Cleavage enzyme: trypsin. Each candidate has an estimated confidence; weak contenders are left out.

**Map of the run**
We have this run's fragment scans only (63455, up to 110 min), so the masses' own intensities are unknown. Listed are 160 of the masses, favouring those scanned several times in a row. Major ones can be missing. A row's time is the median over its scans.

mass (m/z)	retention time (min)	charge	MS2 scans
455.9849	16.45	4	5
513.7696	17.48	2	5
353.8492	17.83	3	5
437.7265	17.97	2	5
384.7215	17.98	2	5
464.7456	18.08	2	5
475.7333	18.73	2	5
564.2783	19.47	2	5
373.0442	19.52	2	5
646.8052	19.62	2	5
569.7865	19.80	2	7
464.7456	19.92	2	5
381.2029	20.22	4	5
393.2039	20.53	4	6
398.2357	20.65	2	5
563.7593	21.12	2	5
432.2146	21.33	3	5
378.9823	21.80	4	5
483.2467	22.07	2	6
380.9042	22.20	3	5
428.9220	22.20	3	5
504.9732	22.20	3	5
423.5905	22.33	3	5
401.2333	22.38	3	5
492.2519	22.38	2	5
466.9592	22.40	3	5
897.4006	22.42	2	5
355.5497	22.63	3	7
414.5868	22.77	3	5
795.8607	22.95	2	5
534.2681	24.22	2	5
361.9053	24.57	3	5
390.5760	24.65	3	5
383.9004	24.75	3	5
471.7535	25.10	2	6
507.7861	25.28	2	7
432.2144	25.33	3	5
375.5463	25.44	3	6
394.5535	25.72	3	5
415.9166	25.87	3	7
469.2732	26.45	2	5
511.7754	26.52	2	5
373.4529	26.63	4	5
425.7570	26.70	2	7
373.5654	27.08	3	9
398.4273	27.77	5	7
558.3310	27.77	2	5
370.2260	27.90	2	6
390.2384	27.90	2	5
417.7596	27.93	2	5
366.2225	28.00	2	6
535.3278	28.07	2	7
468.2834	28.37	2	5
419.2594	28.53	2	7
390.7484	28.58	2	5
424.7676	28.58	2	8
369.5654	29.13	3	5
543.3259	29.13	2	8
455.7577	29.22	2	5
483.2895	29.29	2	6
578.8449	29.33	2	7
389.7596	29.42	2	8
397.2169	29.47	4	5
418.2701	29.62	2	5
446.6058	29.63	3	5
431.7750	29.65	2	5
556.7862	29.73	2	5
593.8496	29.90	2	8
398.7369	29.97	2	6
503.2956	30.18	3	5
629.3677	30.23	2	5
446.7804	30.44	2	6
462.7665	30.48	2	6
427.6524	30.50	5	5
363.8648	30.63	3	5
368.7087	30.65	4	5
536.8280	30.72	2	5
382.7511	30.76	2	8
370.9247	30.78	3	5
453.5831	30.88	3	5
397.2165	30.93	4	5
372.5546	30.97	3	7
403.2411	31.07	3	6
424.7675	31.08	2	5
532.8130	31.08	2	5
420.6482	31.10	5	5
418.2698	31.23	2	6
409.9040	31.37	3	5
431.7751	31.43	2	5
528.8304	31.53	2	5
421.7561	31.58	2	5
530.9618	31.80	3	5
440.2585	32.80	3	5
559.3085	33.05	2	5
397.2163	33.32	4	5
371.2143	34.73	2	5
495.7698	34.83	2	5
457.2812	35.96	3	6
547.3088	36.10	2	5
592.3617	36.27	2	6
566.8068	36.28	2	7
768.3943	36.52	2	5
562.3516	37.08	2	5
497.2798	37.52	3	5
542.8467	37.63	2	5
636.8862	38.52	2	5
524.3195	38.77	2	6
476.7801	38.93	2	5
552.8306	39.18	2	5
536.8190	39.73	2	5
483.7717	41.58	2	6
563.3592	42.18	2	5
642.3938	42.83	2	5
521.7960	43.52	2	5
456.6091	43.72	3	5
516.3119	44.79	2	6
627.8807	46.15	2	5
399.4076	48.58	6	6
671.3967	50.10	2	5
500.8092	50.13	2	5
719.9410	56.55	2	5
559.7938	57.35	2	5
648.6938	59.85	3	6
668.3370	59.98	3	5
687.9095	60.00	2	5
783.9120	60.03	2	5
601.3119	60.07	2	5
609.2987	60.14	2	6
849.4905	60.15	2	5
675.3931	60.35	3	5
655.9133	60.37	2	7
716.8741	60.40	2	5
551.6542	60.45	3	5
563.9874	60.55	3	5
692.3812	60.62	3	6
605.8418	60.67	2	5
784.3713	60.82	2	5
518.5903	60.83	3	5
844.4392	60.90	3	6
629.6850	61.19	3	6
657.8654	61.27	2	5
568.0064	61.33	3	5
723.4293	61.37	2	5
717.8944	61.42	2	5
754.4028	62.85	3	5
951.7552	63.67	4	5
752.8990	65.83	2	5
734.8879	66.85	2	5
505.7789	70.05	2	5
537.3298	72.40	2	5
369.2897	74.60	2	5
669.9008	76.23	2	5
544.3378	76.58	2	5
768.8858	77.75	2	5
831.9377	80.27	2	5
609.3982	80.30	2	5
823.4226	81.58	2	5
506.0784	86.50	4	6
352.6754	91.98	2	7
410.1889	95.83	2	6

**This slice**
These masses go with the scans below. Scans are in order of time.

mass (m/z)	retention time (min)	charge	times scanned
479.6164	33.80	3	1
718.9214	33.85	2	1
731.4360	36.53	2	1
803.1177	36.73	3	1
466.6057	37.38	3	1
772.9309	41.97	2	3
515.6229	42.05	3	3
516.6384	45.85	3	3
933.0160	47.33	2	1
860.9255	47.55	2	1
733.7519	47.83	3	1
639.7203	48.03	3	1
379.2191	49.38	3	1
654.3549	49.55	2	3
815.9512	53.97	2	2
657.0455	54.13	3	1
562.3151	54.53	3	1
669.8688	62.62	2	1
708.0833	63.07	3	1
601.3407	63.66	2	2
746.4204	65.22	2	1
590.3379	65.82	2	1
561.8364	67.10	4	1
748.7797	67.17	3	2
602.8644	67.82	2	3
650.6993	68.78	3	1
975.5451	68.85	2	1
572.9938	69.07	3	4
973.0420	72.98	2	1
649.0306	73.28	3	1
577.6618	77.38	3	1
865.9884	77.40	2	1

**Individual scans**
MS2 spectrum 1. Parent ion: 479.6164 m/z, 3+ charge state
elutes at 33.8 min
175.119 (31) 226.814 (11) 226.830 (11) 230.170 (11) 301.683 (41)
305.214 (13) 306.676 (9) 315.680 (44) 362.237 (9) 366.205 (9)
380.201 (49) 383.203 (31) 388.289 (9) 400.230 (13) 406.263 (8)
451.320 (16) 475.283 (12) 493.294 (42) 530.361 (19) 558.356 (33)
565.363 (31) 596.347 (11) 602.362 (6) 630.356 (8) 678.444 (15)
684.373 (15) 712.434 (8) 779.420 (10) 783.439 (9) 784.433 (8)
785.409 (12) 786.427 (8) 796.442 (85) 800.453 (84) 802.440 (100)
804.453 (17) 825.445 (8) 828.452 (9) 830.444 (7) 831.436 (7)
Match: (tmtpro)-TSHEINK(tmtpro)
Probability correct: 98%
Competing matches: none
Peak identities:
b_4++ 380.201
b_3++ 315.680
b_2 493.294
y_2 565.363
y_1 451.320
y_3 678.444
cleaved tag 305.214
b_2-H2O 475.283
b_3-H2O++ 306.676
b_3 630.356
b_1 406.263
a_3 602.362

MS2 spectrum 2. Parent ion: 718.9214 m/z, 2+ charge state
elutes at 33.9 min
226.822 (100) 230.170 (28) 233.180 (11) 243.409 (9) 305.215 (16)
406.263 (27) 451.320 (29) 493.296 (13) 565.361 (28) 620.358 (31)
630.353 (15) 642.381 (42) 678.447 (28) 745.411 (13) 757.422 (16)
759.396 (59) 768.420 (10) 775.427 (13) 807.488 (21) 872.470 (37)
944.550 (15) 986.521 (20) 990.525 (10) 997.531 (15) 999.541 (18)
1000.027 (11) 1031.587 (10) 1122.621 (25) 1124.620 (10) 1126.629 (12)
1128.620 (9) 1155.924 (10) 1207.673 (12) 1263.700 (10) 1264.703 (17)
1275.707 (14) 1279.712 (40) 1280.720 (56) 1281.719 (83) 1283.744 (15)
Same neutral mass as scan 1, at another charge and at about the same time. Recurring here: that scan's b_1, b_2, b_3, y_1, y_2 and y_3.
Match: (tmtpro)-TSHEINK(tmtpro)
Probability correct: 99%
Competing matches: none
Peak identities:
b_4 759.396
b_5 872.470
y_1 451.320
y_2 565.361
y_3 678.447
b_1 406.263
y_4 807.488
b_6 986.521
cleaved tag 305.215
y_5 944.550
b_3 630.353
b_2 493.296
y_6 1031.587

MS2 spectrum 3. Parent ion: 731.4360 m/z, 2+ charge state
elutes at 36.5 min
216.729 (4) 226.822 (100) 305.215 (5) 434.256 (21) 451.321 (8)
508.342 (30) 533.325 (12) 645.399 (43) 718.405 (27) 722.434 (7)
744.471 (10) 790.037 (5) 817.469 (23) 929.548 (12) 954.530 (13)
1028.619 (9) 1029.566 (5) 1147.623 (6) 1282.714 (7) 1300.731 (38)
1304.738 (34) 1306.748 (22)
Match: (tmtpro)-EVGQVHGK(tmtpro)
Probability correct: 99%
Competing matches: none
Peak identities:
y_3 645.399
y_2 508.342
b_4 718.405
b_5 817.469
b_1 434.256
b_6 954.530
b_2 533.325
y_6 929.548
y_4 744.471
y_7 1028.619
y_1 451.321
precursor-H2O++ 722.434
cleaved tag 305.215

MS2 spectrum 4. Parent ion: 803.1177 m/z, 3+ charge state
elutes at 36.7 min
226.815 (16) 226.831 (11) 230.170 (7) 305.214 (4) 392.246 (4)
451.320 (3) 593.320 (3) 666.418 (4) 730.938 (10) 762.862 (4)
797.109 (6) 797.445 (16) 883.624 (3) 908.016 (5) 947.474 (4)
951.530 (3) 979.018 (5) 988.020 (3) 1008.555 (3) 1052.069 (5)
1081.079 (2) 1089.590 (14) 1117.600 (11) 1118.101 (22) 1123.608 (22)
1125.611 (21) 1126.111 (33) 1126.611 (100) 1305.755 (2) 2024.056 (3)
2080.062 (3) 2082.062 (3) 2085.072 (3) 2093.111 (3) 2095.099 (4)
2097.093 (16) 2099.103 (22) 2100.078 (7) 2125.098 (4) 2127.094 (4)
Match: (tmtpro)-SNSPQEERYEK(tmtpro)K(tmtpro)
Probability correct: 99%
Competing matches: none
Peak identities:
precursor-NH3+++ 797.445
y_6++ 730.938
precursor-H2O+++ 797.109
y_9++ 908.016
b_11++ 979.018
y_5++ 666.418
cleaved tag 305.214
b_1 392.246
b_6 947.474
b_10++ 762.862
y_10++ 951.530
b_3 593.320
y_1 451.320
y_2 883.624
y_11++ 1008.555

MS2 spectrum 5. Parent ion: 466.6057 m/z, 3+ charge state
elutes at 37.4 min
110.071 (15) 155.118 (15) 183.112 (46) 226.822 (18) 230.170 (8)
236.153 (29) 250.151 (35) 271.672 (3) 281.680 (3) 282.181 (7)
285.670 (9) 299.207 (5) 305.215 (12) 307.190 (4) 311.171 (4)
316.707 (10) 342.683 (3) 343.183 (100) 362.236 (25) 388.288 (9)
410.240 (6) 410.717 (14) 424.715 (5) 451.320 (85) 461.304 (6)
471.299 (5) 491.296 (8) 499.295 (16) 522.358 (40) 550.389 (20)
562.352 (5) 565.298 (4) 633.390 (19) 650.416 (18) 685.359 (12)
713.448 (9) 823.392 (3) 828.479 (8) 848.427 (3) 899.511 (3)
Match: (tmtpro)-GHADYVK(tmtpro)
Probability correct: 99%
Competing matches: none
Peak identities:
b_4++ 343.183
y_1 451.320
b_2++ 250.151
b_1 362.236
y_2 550.389
b_2 499.295
H immonium 110.071
b_4 685.359
cleaved tag 305.215
y_3 713.448
b_3++ 285.670
y_4 828.479
b_5++ 424.715
a_2 471.299
y_5 899.511
b_5 848.427

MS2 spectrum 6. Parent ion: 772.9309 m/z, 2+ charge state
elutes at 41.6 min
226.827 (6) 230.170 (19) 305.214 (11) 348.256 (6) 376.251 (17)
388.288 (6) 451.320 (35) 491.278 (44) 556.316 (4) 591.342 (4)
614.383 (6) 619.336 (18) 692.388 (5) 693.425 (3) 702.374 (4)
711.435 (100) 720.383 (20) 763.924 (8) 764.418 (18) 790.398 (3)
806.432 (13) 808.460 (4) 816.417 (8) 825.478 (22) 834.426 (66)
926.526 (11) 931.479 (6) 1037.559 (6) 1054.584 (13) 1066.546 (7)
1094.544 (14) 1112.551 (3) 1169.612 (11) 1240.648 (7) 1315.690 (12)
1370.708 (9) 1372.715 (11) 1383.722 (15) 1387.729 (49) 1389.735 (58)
Match: (tmtpro)-ADQTNPYK(tmtpro)
Probability correct: 99%
Competing matches: none
Peak identities:
y_3 711.435
b_5 834.426
b_2 491.278
y_1 451.320
y_4 825.478
b_4 720.383
precursor-NH3++ 764.418
b_3 619.336
b_1 376.251
b_7 1094.544
y_6 1054.584
a_5 806.432
y_7 1169.612
y_5 926.526
cleaved tag 305.214
b_5-H2O 816.417
precursor-H2O++ 763.924
a_7 1066.546
y_6-NH3 1037.559
y_2 614.383
b_6 931.479
a_1 348.256
a_4 692.388
a_3 591.342
b_4-H2O 702.374
y_3-H2O 693.425

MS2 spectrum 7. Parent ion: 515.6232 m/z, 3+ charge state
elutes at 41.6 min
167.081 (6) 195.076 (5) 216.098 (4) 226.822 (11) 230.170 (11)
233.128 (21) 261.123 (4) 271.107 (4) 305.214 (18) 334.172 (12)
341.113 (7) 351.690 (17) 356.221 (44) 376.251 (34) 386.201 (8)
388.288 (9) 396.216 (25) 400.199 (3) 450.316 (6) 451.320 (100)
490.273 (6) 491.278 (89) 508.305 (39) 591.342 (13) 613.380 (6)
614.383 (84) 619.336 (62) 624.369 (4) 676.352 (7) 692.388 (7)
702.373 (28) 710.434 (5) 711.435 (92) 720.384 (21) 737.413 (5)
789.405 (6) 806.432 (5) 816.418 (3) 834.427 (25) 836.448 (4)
Same neutral mass as scan 6, in a different charge state and at about the same time. Shared peaks include that scan's b_1, b_2, b_3, b_4, b_5, y_1, y_2 and y_3.
Match: (tmtpro)-ADQTNPYK(tmtpro)
Probability correct: 99%
Competing matches: none
Peak identities:
y_1 451.320
y_3 711.435
b_2 491.278
y_2 614.383
b_3 619.336
y_3++ 356.221
b_1 376.251
b_4-H2O 702.373
b_5 834.427
internal PY-CO 233.128
b_4 720.384
cleaved tag 305.214
a_3 591.342
a_4 692.388
a_5 806.432
internal PY 261.123
internal TN 216.098
b_5-H2O 816.418

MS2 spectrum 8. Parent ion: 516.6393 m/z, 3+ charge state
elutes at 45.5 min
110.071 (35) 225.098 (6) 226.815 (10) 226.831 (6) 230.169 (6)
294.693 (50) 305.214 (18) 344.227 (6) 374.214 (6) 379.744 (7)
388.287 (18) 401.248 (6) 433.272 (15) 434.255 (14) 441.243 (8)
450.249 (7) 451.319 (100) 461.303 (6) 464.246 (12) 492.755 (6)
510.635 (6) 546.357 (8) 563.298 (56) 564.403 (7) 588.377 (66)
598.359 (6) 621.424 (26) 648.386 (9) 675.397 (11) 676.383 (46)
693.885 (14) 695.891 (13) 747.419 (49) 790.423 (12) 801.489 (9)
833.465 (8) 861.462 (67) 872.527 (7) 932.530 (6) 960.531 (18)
Match: (tmtpro)-EEIANVHK(tmtpro)
Probability correct: 99%
Competing matches: none
Peak identities:
y_1 451.319
b_5 861.462
y_2 588.377
b_2 563.298
y_2++ 294.693
b_4 747.419
b_3 676.383
H immonium 110.071
b_6 960.531
cleaved tag 305.214
b_1 434.255
y_4 801.489
a_3 648.386
a_5 833.465
y_5 872.527
a_6 932.530
y_3++ 344.227
precursor-H2O+++ 510.635
y_4++ 401.248

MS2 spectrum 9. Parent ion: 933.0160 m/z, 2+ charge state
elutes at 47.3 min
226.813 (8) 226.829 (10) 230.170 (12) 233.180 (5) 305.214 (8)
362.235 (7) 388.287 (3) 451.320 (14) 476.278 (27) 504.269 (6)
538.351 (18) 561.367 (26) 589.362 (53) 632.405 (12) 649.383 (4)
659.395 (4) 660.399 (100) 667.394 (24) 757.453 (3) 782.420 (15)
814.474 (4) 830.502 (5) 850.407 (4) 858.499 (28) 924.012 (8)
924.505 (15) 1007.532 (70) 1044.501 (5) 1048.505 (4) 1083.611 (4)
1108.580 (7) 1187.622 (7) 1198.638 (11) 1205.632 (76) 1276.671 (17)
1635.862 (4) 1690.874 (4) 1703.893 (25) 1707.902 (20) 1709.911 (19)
Match: (tmtpro)-GNLAPTPQDESK(tmtpro)
Probability correct: 99%
Competing matches: none
Peak identities:
b_4 660.399
y_8 1205.632
y_6 1007.532
b_3 589.362
b_6 858.499
b_2 476.278
a_3 561.367
y_3 667.394
y_2 538.351
y_9 1276.671
y_4 782.420
precursor-NH3++ 924.505
y_1 451.320
a_4 632.405
b_9 1198.638
precursor-H2O++ 924.012
cleaved tag 305.214
y_7 1108.580
b_1 362.235
y_8-H2O 1187.622
y_6++ 504.269
a_6 830.502
b_8 1083.611
y_3-H2O 649.383
b_5 757.453

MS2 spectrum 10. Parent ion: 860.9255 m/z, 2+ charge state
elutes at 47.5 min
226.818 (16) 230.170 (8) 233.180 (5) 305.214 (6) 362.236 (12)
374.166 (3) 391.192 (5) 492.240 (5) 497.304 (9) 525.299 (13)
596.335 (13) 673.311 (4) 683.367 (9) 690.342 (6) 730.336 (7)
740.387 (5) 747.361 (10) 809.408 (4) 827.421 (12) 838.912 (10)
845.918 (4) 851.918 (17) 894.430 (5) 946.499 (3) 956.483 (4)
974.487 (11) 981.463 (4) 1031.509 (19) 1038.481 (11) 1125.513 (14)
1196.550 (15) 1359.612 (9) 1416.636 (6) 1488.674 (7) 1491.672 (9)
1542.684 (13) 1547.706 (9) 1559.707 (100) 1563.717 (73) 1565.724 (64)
Match: (tmtpro)-GYASGSFGPTTSER
Probability correct: 99%
Competing matches: none
Peak identities:
b_8 1031.509
precursor-H2O++ 851.918
y_12 1196.550
y_11 1125.513
b_2 525.299
b_3 596.335
b_6 827.421
b_1 362.236
b_7 974.487
y_10 1038.481
y_7 747.361
y_13 1359.612
b_4 683.367
a_2 497.304
y_7-NH3 730.336
y_6 690.342
cleaved tag 305.214
b_5 740.387
y_4 492.240
y_8 894.430
y_3 391.192
y_9 981.463
b_7-H2O 956.483
y_6-NH3 673.311
b_6-H2O 809.408
y_3-NH3 374.166
a_7 946.499

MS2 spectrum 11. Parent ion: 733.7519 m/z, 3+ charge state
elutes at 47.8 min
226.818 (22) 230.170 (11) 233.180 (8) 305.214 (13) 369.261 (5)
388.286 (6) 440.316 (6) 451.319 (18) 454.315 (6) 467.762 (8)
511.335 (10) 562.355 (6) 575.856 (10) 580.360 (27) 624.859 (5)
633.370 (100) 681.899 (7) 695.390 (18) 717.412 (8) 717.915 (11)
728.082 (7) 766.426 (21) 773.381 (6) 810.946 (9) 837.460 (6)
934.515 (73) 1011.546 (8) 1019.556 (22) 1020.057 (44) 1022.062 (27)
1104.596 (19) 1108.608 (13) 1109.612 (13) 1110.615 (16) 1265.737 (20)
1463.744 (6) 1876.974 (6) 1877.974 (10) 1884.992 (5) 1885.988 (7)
Match: (tmtpro)-K(tmtpro)GLNEDPAADEK(tmtpro)
Probability correct: 99%
Competing matches: none
Peak identities:
b_6++ 633.370
y_6 934.515
y_2 580.360
y_4 766.426
b_6 1265.737
y_1 451.319
y_3 695.390
cleaved tag 305.214
b_8++ isotope 717.915
b_5++ 575.856
b_4++ 511.335
b_8++ 717.412
y_6++ 467.762
precursor-NH3+++ 728.082
b_7++ 681.899
y_2-H2O 562.355
y_5 837.460
b_3++ 454.315
b_6-NH3++ 624.859
b_1++ 369.261

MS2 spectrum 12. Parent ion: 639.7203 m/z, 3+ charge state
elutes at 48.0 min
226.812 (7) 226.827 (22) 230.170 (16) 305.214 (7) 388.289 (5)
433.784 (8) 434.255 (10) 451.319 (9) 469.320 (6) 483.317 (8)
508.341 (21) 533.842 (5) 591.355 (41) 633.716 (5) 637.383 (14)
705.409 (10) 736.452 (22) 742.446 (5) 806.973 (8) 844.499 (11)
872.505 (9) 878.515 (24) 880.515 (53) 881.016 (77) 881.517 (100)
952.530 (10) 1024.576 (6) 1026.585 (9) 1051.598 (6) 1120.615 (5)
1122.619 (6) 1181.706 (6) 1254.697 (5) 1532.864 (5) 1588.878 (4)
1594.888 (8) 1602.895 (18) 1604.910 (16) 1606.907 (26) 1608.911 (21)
Match: (tmtpro)-Q(deam)K(tmtpro)VTDVEGK(tmtpro)
Probability correct: 99%
Competing matches: none
Peak identities:
b_5++ 591.355
y_4 736.452
y_2 508.341
y_3 637.383
y_6 952.530
b_7++ 705.409
b_1 434.255
y_1 451.319
b_2++ 433.784
b_3++ 483.317
cleaved tag 305.214
b_5 1181.706
y_7 1051.598
y_8++ 742.446
b_4++ 533.842
precursor-H2O+++ 633.716

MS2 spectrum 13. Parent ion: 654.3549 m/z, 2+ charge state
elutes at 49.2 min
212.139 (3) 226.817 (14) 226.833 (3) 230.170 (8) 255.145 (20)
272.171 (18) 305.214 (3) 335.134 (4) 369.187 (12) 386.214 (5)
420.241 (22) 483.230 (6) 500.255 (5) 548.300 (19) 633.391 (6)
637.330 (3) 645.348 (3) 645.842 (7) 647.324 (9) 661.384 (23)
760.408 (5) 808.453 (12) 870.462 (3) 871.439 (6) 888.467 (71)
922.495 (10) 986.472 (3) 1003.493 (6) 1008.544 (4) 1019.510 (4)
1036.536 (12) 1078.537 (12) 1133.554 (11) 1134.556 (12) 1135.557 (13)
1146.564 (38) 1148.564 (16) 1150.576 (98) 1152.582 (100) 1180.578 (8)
Match: (tmtpro)-DQIFNNPR
Probability correct: 99%
Competing matches: none
Peak identities:
y_7 888.467
b_3 661.384
b_1 420.241
y_2-NH3 255.145
b_2 548.300
y_2 272.171
b_4 808.453
b_6 1036.536
y_3-NH3 369.187
b_5 922.495
y_5 647.324
precursor-NH3++ 645.842
y_7-NH3 871.439
y_4-NH3 483.230
a_3 633.391
y_4 500.255
y_3 386.214
y_6 760.408
b_6-NH3 1019.510
a_6 1008.544
precursor-H2O++ 645.348
cleaved tag 305.214

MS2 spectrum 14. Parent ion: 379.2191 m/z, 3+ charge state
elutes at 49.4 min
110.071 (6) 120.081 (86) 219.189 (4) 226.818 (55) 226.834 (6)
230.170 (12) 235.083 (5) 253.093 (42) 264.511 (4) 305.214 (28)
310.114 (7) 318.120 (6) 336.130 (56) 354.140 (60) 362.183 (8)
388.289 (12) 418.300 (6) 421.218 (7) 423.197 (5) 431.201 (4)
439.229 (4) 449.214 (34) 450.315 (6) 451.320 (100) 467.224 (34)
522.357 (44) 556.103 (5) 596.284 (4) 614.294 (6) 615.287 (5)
Match: DHTLFAK(tmtpro)
Probability correct: 99%
Competing matches: none
Peak identities:
y_1 451.320
F immonium 120.081
b_3 354.140
b_3-H2O 336.130
y_2 522.357
b_2 253.093
b_4-H2O 449.214
b_4 467.224
cleaved tag 305.214
b_5 614.294
H immonium 110.071
b_2-H2O 235.083
a_4 439.229
b_5-H2O 596.284

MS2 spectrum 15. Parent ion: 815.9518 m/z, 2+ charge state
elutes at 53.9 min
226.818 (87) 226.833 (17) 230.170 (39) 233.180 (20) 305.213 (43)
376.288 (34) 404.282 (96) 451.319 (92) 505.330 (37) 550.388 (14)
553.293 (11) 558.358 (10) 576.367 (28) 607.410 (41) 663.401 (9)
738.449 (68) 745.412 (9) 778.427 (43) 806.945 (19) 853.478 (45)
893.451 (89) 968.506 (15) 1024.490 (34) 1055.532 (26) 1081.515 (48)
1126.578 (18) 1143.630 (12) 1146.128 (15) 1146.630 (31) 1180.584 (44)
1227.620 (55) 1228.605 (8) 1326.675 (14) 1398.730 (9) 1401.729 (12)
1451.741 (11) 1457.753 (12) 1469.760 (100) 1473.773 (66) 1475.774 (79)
Match: (tmtpro)-VTASDDMGVK(tmtpro)
Probability correct: 99%
Competing matches: none
Peak identities:
b_1 404.282
y_1 451.319
b_6 893.451
y_4 738.449
y_9 1227.620
b_8 1081.515
y_5 853.478
b_9 1180.584
cleaved tag 305.213
b_5 778.427
y_3 607.410
b_2 505.330
b_7 1024.490
a_1 376.288
b_3 576.367
y_7 1055.532
precursor-H2O++ 806.945
y_8 1126.578
y_6 968.506
y_2 550.388
b_3-H2O 558.358
b_4 663.401

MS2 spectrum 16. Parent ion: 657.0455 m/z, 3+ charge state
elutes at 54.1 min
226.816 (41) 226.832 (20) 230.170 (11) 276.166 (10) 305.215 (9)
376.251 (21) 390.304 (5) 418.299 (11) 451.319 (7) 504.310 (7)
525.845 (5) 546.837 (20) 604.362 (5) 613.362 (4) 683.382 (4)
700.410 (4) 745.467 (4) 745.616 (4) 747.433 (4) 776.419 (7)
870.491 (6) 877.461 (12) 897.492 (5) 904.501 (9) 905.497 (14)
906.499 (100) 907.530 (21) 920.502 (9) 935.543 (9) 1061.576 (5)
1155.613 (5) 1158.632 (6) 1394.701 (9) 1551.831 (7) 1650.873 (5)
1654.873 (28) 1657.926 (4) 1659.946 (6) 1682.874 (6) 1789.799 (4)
Match: (tmtpro)-LGETGDAIAK(tmtpro)Q(deam)TR
Probability correct: 50%
Competing matches: another sequence or form 50%
Peak identities:
y_7++ 546.837
b_6 877.461
b_1 418.299
y_2 276.166
cleaved tag 305.215
y_12 1551.831
y_12++ 776.419
b_8 1061.576
a_1 390.304
b_3 604.362
y_10++ 683.382

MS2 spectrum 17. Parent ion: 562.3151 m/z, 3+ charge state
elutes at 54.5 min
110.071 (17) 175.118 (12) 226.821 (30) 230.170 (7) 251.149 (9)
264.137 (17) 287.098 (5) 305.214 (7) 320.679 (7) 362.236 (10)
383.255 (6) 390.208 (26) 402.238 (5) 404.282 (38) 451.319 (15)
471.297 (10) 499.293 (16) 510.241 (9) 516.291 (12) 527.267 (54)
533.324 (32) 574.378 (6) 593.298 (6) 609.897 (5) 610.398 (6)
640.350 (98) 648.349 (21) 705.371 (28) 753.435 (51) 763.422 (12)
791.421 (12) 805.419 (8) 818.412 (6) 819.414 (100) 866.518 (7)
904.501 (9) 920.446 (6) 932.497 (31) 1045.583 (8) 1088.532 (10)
Match: (tmtpro)-VEN(deam)GNIILHTNR
Probability correct: 99%
Competing matches: none
Peak identities:
b_5 819.414
y_5 640.350
y_4 527.267
y_6 753.435
b_1 404.282
b_2 533.324
b_6 932.497
b_4 705.371
y_3 390.208
b_3 648.349
H immonium 110.071
y_4++ 264.137
a_5 791.421
y_1 175.118
internal LH 251.149
y_4-NH3 510.241
a_6 904.501
b_7 1045.583
y_7 866.518
y_5++ 320.679
cleaved tag 305.214
internal N(deam)GN 287.098

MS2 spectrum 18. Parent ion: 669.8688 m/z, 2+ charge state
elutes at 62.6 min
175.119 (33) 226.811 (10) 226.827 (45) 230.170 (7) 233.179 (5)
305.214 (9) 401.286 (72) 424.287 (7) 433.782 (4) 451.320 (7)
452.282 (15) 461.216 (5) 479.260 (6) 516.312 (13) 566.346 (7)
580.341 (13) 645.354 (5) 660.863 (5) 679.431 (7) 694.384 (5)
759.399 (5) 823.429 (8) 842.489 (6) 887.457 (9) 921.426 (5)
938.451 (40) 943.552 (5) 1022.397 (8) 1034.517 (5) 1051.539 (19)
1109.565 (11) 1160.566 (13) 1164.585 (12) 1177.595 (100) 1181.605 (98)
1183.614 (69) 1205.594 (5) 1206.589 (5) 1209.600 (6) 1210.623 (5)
Match: (tmtpro)-FQNEDLLR
Probability correct: 99%
Competing matches: none
Peak identities:
y_3 401.286
b_5 938.451
y_1 175.119
b_6 1051.539
b_1 452.282
y_4 516.312
b_2 580.341
cleaved tag 305.214
y_7 887.457
b_4 823.429
a_1 424.287
b_6-NH3 1034.517
b_5-NH3 921.426
precursor-H2O++ 660.863
y_5 645.354
b_3 694.384
y_6 759.399

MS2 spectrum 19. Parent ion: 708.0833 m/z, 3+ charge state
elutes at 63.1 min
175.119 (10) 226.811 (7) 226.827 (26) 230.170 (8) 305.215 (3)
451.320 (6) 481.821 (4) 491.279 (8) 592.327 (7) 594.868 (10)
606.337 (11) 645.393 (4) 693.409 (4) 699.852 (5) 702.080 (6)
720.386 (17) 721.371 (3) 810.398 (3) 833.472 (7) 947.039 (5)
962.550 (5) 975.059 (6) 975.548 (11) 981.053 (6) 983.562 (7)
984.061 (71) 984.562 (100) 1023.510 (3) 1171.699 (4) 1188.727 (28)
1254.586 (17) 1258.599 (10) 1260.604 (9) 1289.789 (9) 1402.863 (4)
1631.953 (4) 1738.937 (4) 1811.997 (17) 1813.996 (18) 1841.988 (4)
Match: (tmtpro)-GETQLTPEEK(tmtpro)LLR
Probability correct: 99%
Competing matches: none
Peak identities:
y_7 1188.727
b_4 720.386
y_7++ 594.868
y_1 175.119
y_8 1289.789
b_2 491.279
b_5 833.472
b_3 592.327
precursor-H2O+++ 702.080
y_9 1402.863
y_8++ 645.393
y_5++ 481.821
y_7-NH3 1171.699
y_11 1631.953
cleaved tag 305.215

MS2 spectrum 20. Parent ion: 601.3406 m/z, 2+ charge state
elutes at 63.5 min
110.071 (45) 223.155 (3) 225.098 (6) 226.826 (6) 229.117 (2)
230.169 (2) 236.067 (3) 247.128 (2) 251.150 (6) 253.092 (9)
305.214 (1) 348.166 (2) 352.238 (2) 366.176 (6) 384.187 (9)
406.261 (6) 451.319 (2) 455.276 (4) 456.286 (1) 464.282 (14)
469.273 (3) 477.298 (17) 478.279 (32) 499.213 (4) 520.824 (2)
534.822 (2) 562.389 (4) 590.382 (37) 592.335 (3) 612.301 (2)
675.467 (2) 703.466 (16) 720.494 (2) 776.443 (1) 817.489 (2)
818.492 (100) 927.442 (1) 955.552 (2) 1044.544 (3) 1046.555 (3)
Match: (tmtpro)-TALIDHLD
Probability correct: 99%
Competing matches: none
Peak identities:
b_5 818.492
H immonium 110.071
b_3 590.382
b_6++ 478.279
b_2 477.298
b_4 703.466
y_3 384.187
internal DH 253.092
internal DH-CO 225.098
y_3-H2O 366.176
b_1 406.261
internal HL 251.150
y_4 499.213
a_3 562.389
b_6-H2O++ 469.273
precursor-H2O++ 592.335
internal HL-CO 223.155
b_7++ 534.822
y_2-H2O 229.117
b_6 955.552
a_4 675.467
y_2 247.128
y_5 612.301
cleaved tag 305.214

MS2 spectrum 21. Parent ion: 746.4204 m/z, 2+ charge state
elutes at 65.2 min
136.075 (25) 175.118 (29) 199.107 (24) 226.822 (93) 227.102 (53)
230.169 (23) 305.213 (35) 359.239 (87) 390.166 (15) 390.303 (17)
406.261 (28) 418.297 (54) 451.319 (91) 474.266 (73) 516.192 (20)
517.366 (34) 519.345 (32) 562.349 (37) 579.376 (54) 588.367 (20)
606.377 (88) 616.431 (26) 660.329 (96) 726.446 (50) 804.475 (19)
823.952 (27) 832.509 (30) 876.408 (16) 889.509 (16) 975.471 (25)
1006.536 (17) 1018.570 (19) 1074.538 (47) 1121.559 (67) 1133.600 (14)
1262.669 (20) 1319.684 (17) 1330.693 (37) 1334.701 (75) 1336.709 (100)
Match: (tmtpro)-IVVTDADDALR
Probability correct: 99%
Competing matches: none
Peak identities:
y_6 660.329
y_3 359.239
y_4 474.266
b_1 418.297
y_10 1074.538
cleaved tag 305.213
b_2 517.366
b_5 832.509
y_1 175.118
b_3 616.431
y_9 975.471
b_7 1018.570
a_1 390.303
y_8 876.408
b_8 1133.600

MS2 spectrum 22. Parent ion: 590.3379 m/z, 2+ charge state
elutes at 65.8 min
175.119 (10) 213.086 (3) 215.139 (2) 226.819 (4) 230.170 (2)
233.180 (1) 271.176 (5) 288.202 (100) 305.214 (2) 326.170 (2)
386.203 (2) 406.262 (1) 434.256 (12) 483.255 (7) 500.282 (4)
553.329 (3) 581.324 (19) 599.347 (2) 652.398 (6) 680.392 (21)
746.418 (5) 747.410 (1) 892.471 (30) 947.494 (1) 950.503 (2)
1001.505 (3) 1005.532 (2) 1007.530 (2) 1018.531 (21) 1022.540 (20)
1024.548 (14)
Match: (tmtpro)-EFVPDLR
Probability correct: 95%
Competing matches: none
Peak identities:
y_2 288.202
b_5 892.471
b_3 680.392
b_2 581.324
b_1 434.256
y_1 175.119
y_4-NH3 483.255
a_3 652.398
y_6 746.418
y_2-NH3 271.176
y_4 500.282
internal PD 213.086
a_2 553.329
internal PDL 326.170
y_5 599.347
cleaved tag 305.214
y_3-NH3 386.203
a_1 406.262

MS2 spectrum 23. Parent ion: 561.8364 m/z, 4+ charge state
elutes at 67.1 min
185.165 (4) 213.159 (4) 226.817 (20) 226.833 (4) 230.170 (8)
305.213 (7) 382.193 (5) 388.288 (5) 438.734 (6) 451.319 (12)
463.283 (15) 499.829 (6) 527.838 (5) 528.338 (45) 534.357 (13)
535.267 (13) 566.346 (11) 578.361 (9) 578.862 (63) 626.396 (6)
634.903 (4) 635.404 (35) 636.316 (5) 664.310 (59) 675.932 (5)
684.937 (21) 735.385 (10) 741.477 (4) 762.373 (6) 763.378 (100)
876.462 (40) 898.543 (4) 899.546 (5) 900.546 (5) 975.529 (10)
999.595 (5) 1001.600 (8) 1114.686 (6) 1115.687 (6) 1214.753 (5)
Match: (tmtpro)-DDEVIVLTGK(tmtpro)DK(tmtpro)
Probability correct: 99%
Competing matches: none
Peak identities:
b_4 763.378
y_5++ 578.862
b_3 664.310
y_4++ 528.338
b_5 876.462
y_6++ 635.404
y_7++ 684.937
b_2 535.267
y_1 451.319
y_2 566.346
b_6 975.529
a_4 735.385
cleaved tag 305.213
y_3++ 499.829
y_6-H2O++ 626.396
a_3 636.316
y_7-H2O++ 675.932
internal VI-CO 185.165
internal VI 213.159
y_8++ 741.477

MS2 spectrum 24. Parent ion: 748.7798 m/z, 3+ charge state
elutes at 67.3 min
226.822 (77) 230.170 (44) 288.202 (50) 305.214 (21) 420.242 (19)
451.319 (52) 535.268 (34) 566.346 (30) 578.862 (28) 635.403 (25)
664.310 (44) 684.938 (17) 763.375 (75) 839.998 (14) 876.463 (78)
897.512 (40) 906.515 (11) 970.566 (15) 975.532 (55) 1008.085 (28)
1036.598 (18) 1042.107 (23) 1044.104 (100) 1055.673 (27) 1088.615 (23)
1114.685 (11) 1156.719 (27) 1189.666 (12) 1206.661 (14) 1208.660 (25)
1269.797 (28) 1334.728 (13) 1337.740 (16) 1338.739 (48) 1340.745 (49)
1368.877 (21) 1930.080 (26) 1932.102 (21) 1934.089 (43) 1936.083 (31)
The same neutral mass as scan 23, in a different charge state and at about the same time. Shared peaks include that scan's b_4, b_5, b_6, y_1, y_2, y_5++, y_6++ and y_7++.
Match: (tmtpro)-DDEVIVLTGK(tmtpro)DK(tmtpro)
Probability correct: 99%
Competing matches: none
Peak identities:
b_5 876.463
b_4 763.375
b_6 975.532
y_1 451.319
b_3 664.310
b_11++ 897.512
b_2 535.268
y_2 566.346
y_5++ 578.862
y_6 1269.797
y_4 1055.673
y_5 1156.719
y_6++ 635.403
b_7 1088.615
cleaved tag 305.214
y_7 1368.877
b_1 420.242
y_7++ 684.938
b_10++ 839.998
b_8 1189.666

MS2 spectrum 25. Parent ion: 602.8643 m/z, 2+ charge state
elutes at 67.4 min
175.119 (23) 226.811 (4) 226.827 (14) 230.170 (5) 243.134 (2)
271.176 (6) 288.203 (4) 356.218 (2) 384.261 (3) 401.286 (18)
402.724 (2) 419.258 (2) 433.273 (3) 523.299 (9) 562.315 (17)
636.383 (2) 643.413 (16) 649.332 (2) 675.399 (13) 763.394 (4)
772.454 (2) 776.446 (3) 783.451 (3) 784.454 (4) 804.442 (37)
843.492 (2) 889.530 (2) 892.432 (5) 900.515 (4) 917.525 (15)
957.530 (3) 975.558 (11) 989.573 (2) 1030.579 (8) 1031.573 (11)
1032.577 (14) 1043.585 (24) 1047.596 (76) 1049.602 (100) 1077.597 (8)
Match: (tmtpro)-GAELELLR
Probability correct: 99%
Competing matches: none
Peak identities:
b_5 804.442
y_1 175.119
y_3 401.286
b_3 562.315
y_5 643.413
b_6 917.525
b_4 675.399
y_2-NH3 271.176
y_2 288.203
b_2 433.273
a_5 776.446
y_3-NH3 384.261
a_6 889.530
internal LEL 356.218
y_7 843.492
y_6 772.454

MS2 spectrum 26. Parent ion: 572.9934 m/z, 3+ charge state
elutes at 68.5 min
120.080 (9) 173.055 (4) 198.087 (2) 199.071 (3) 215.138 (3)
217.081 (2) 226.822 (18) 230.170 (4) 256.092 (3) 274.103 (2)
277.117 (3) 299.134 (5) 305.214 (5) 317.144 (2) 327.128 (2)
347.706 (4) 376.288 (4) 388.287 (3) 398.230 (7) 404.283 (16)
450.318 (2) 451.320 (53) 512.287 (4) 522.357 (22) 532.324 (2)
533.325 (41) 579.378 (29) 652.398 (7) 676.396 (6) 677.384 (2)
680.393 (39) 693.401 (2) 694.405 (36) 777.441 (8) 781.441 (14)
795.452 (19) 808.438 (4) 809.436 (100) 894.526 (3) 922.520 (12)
Match: (tmtpro)-VEFEITN(deam)GAK(tmtpro)
Probability correct: 99%
Competing matches: none
Peak identities:
b_4 809.436
y_1 451.320
b_2 533.325
b_3 680.393
y_4 694.405
y_3 579.378
y_2 522.357
y_5 795.452
b_1 404.283
a_4 781.441
b_5 922.520
F immonium 120.080
y_5-H2O 777.441
y_5++ 398.230
a_3 652.398
y_4-H2O 676.396
cleaved tag 305.214
internal N(deam)G 173.055
a_1 376.288
y_4++ 347.706
internal IT 215.138
a_5 894.526
internal EF 277.117
internal TN(deam)-H2O 199.071
internal TN(deam)G-H2O 256.092
y_4-NH3 677.384
internal TN(deam)G 274.103
internal TN(deam) 217.081

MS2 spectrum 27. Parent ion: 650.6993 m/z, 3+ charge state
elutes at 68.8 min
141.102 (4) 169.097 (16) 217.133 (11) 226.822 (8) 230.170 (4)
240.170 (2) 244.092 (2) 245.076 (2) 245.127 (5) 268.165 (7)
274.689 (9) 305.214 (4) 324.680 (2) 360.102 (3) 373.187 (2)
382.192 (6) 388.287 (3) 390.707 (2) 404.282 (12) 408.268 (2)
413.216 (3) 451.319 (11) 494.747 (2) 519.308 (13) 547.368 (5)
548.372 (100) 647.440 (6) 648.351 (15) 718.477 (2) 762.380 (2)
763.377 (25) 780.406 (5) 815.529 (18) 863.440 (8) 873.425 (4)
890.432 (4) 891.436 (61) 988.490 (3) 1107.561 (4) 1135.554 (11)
Match: (tmtpro)-VDEDQPFPAVPK(tmtpro)
Probability correct: 99%
Competing matches: none
Peak identities:
y_2 548.372
b_5 891.436
b_4 763.377
y_5 815.529
internal PA 169.097
b_3 648.351
b_2 519.308
b_1 404.282
internal PF-CO 217.133
y_1 451.319
b_7 1135.554
y_2++ 274.689
a_5 863.440
internal PAV 268.165
y_3 647.440
internal PF 245.127
b_5-H2O 873.425
a_7 1107.561
cleaved tag 305.214
internal PA-CO 141.102
internal PFPA 413.216
b_6 988.490
internal DED 360.102
internal DE 245.076
internal QPF 373.187
internal DQ 244.092
y_4 718.477
y_5++ 408.268

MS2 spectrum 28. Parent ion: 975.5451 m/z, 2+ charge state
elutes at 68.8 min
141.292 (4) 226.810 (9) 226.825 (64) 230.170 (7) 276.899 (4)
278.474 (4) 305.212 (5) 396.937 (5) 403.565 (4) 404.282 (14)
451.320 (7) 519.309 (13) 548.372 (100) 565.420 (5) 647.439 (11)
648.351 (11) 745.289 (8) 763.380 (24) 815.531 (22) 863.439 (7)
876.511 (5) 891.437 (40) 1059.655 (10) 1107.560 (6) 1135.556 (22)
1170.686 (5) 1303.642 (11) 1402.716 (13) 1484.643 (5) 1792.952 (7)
The same neutral mass as scan 27, in a different charge state and at about the same time. Shared peaks include scan 27's b_3, b_4, b_5, b_7, y_1, y_2, y_3 and y_5.
Match: (tmtpro)-VDEDQPFPAVPK(tmtpro)
Probability correct: 99%
Competing matches: none
Peak identities:
y_2 548.372
b_5 891.437
b_4 763.380
y_5 815.531
b_7 1135.556
b_1 404.282
b_10 1402.716
b_2 519.309
y_3 647.439
b_9 1303.642
b_3 648.351
y_7 1059.655
a_5 863.439
y_1 451.320
a_7 1107.560
cleaved tag 305.212
y_8-NH3 1170.686

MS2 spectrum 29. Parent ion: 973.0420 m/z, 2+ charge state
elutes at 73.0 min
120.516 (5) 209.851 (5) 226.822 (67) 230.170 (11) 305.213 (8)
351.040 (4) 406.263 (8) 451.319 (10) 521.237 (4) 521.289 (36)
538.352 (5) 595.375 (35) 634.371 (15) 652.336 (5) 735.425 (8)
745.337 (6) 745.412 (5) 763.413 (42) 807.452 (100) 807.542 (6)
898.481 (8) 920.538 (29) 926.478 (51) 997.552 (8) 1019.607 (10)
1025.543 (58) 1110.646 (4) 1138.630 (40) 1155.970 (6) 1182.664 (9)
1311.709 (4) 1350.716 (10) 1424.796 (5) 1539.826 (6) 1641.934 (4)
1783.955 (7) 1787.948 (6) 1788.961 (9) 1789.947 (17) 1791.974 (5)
Match: (tmtpro)-TDLEYVLPDGSK(tmtpro)
Probability correct: 99%
Competing matches: none
Peak identities:
y_5 807.452
b_6 1025.543
b_5 926.478
b_4 763.413
b_7 1138.630
b_2 521.289
y_3 595.375
y_6 920.538
b_3 634.371
y_1 451.319
y_7 1019.607
b_9 1350.716
y_8 1182.664
a_5 898.481
b_1 406.263
cleaved tag 305.213
a_6 997.552
a_4 735.425
y_11 1539.826
y_10 1424.796
b_4-H2O 745.412
y_2 538.352
y_9 1311.709

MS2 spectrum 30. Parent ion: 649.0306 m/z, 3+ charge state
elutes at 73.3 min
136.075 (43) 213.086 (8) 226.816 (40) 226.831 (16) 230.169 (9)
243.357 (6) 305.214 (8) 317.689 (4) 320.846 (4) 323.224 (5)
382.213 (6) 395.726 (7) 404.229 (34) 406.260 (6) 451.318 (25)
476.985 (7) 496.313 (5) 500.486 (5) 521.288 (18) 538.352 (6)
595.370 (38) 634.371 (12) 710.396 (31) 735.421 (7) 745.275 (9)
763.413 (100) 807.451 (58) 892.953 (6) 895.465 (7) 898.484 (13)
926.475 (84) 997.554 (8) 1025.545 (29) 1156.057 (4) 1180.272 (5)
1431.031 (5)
Same neutral mass as scan 29, in a different charge state and at about the same time. The peaks in common include scan 29's b_3, b_4, b_5, b_6, y_1, y_2, y_3 and y_5.
Match: (tmtpro)-TDLEYVLPDGSK(tmtpro)
Probability correct: 99%
Competing matches: none
Peak identities:
b_4 763.413
b_5 926.475
y_5 807.451
Y immonium 136.075
y_3 595.370
y_5++ 404.229
y_4 710.396
b_6 1025.545
y_1 451.318
b_2 521.288
a_5 898.484
b_3 634.371
internal PD 213.086
cleaved tag 305.214
a_6 997.554
a_4 735.421
y_2 538.352
b_1 406.260

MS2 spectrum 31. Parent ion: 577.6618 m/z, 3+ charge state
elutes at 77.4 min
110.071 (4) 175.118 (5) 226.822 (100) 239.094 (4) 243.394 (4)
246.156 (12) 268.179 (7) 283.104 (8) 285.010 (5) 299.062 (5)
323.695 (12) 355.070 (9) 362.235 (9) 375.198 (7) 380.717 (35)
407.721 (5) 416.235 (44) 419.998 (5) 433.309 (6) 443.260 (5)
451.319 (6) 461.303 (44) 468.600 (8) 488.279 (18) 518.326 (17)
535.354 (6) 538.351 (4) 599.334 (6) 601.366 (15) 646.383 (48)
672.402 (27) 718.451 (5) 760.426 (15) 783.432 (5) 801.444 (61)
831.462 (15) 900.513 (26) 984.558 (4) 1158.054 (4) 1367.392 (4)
Match: (tmtpro)-GVGQNAVEAIIEAR
Probability correct: 99%
Competing matches: none
Peak identities:
y_7 801.444
b_4 646.383
b_2 461.303
y_6 672.402
y_8 900.513
y_4 488.279
b_3 518.326
b_5 760.426
b_6 831.462
y_5 601.366
y_2 246.156
b_1 362.235
y_3 375.198
a_2 433.309
y_7-H2O 783.432
y_1 175.118

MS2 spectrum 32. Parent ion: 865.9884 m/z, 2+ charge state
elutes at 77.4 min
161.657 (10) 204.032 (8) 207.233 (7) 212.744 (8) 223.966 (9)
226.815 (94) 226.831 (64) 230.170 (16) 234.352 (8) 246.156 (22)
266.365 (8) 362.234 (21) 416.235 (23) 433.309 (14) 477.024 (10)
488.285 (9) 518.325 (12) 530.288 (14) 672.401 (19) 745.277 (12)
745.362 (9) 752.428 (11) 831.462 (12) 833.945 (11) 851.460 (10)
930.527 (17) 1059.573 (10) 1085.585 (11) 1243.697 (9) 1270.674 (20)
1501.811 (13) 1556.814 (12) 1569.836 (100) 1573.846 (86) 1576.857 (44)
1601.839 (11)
The same neutral mass as scan 31, in a different charge state and at about the same time. Recurring here: scan 31's b_1, b_3, b_6, y_2, y_4 and y_6.
Match: (tmtpro)-GVGQNAVEAIIEAR
Probability correct: 99%
Competing matches: none
Peak identities:
y_2 246.156
b_1 362.234
y_12 1270.674
y_6 672.401
b_7 930.527
a_2 433.309
b_3 518.325
b_6 831.462
y_10 1085.585
b_8 1059.573
b_10 1243.697
y_4 488.285

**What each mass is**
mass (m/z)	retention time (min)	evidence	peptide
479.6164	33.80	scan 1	(tmtpro)-TSHEINK(tmtpro)
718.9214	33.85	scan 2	(tmtpro)-TSHEINK(tmtpro)
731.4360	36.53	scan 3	(tmtpro)-EVGQVHGK(tmtpro)
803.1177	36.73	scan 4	(tmtpro)-SNSPQEERYEK(tmtpro)K(tmtpro)
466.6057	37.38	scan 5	(tmtpro)-GHADYVK(tmtpro)
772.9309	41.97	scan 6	(tmtpro)-ADQTNPYK(tmtpro)
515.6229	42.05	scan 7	(tmtpro)-ADQTNPYK(tmtpro)
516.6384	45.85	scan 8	(tmtpro)-EEIANVHK(tmtpro)
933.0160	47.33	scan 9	(tmtpro)-GNLAPTPQDESK(tmtpro)
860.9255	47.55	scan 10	(tmtpro)-GYASGSFGPTTSER
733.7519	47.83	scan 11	(tmtpro)-K(tmtpro)GLNEDPAADEK(tmtpro)
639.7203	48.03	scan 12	(tmtpro)-Q(deam)K(tmtpro)VTDVEGK(tmtpro)
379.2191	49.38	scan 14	DHTLFAK(tmtpro)
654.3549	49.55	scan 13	(tmtpro)-DQIFNNPR
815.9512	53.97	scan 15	(tmtpro)-VTASDDMGVK(tmtpro)
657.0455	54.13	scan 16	(tmtpro)-LGETGDAIAK(tmtpro)Q(deam)TR (only a guess)
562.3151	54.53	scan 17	(tmtpro)-VEN(deam)GNIILHTNR
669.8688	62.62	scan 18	(tmtpro)-FQNEDLLR
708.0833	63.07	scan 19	(tmtpro)-GETQLTPEEK(tmtpro)LLR
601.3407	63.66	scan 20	(tmtpro)-TALIDHLD
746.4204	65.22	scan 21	(tmtpro)-IVVTDADDALR
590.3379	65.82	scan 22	(tmtpro)-EFVPDLR
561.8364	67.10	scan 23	(tmtpro)-DDEVIVLTGK(tmtpro)DK(tmtpro)
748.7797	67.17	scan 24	(tmtpro)-DDEVIVLTGK(tmtpro)DK(tmtpro)
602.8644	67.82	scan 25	(tmtpro)-GAELELLR
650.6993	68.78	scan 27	(tmtpro)-VDEDQPFPAVPK(tmtpro)
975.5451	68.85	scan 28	(tmtpro)-VDEDQPFPAVPK(tmtpro)
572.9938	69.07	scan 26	(tmtpro)-VEFEITN(deam)GAK(tmtpro)
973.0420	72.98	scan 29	(tmtpro)-TDLEYVLPDGSK(tmtpro)
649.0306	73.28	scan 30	(tmtpro)-TDLEYVLPDGSK(tmtpro)
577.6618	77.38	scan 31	(tmtpro)-GVGQNAVEAIIEAR
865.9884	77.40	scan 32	(tmtpro)-GVGQNAVEAIIEAR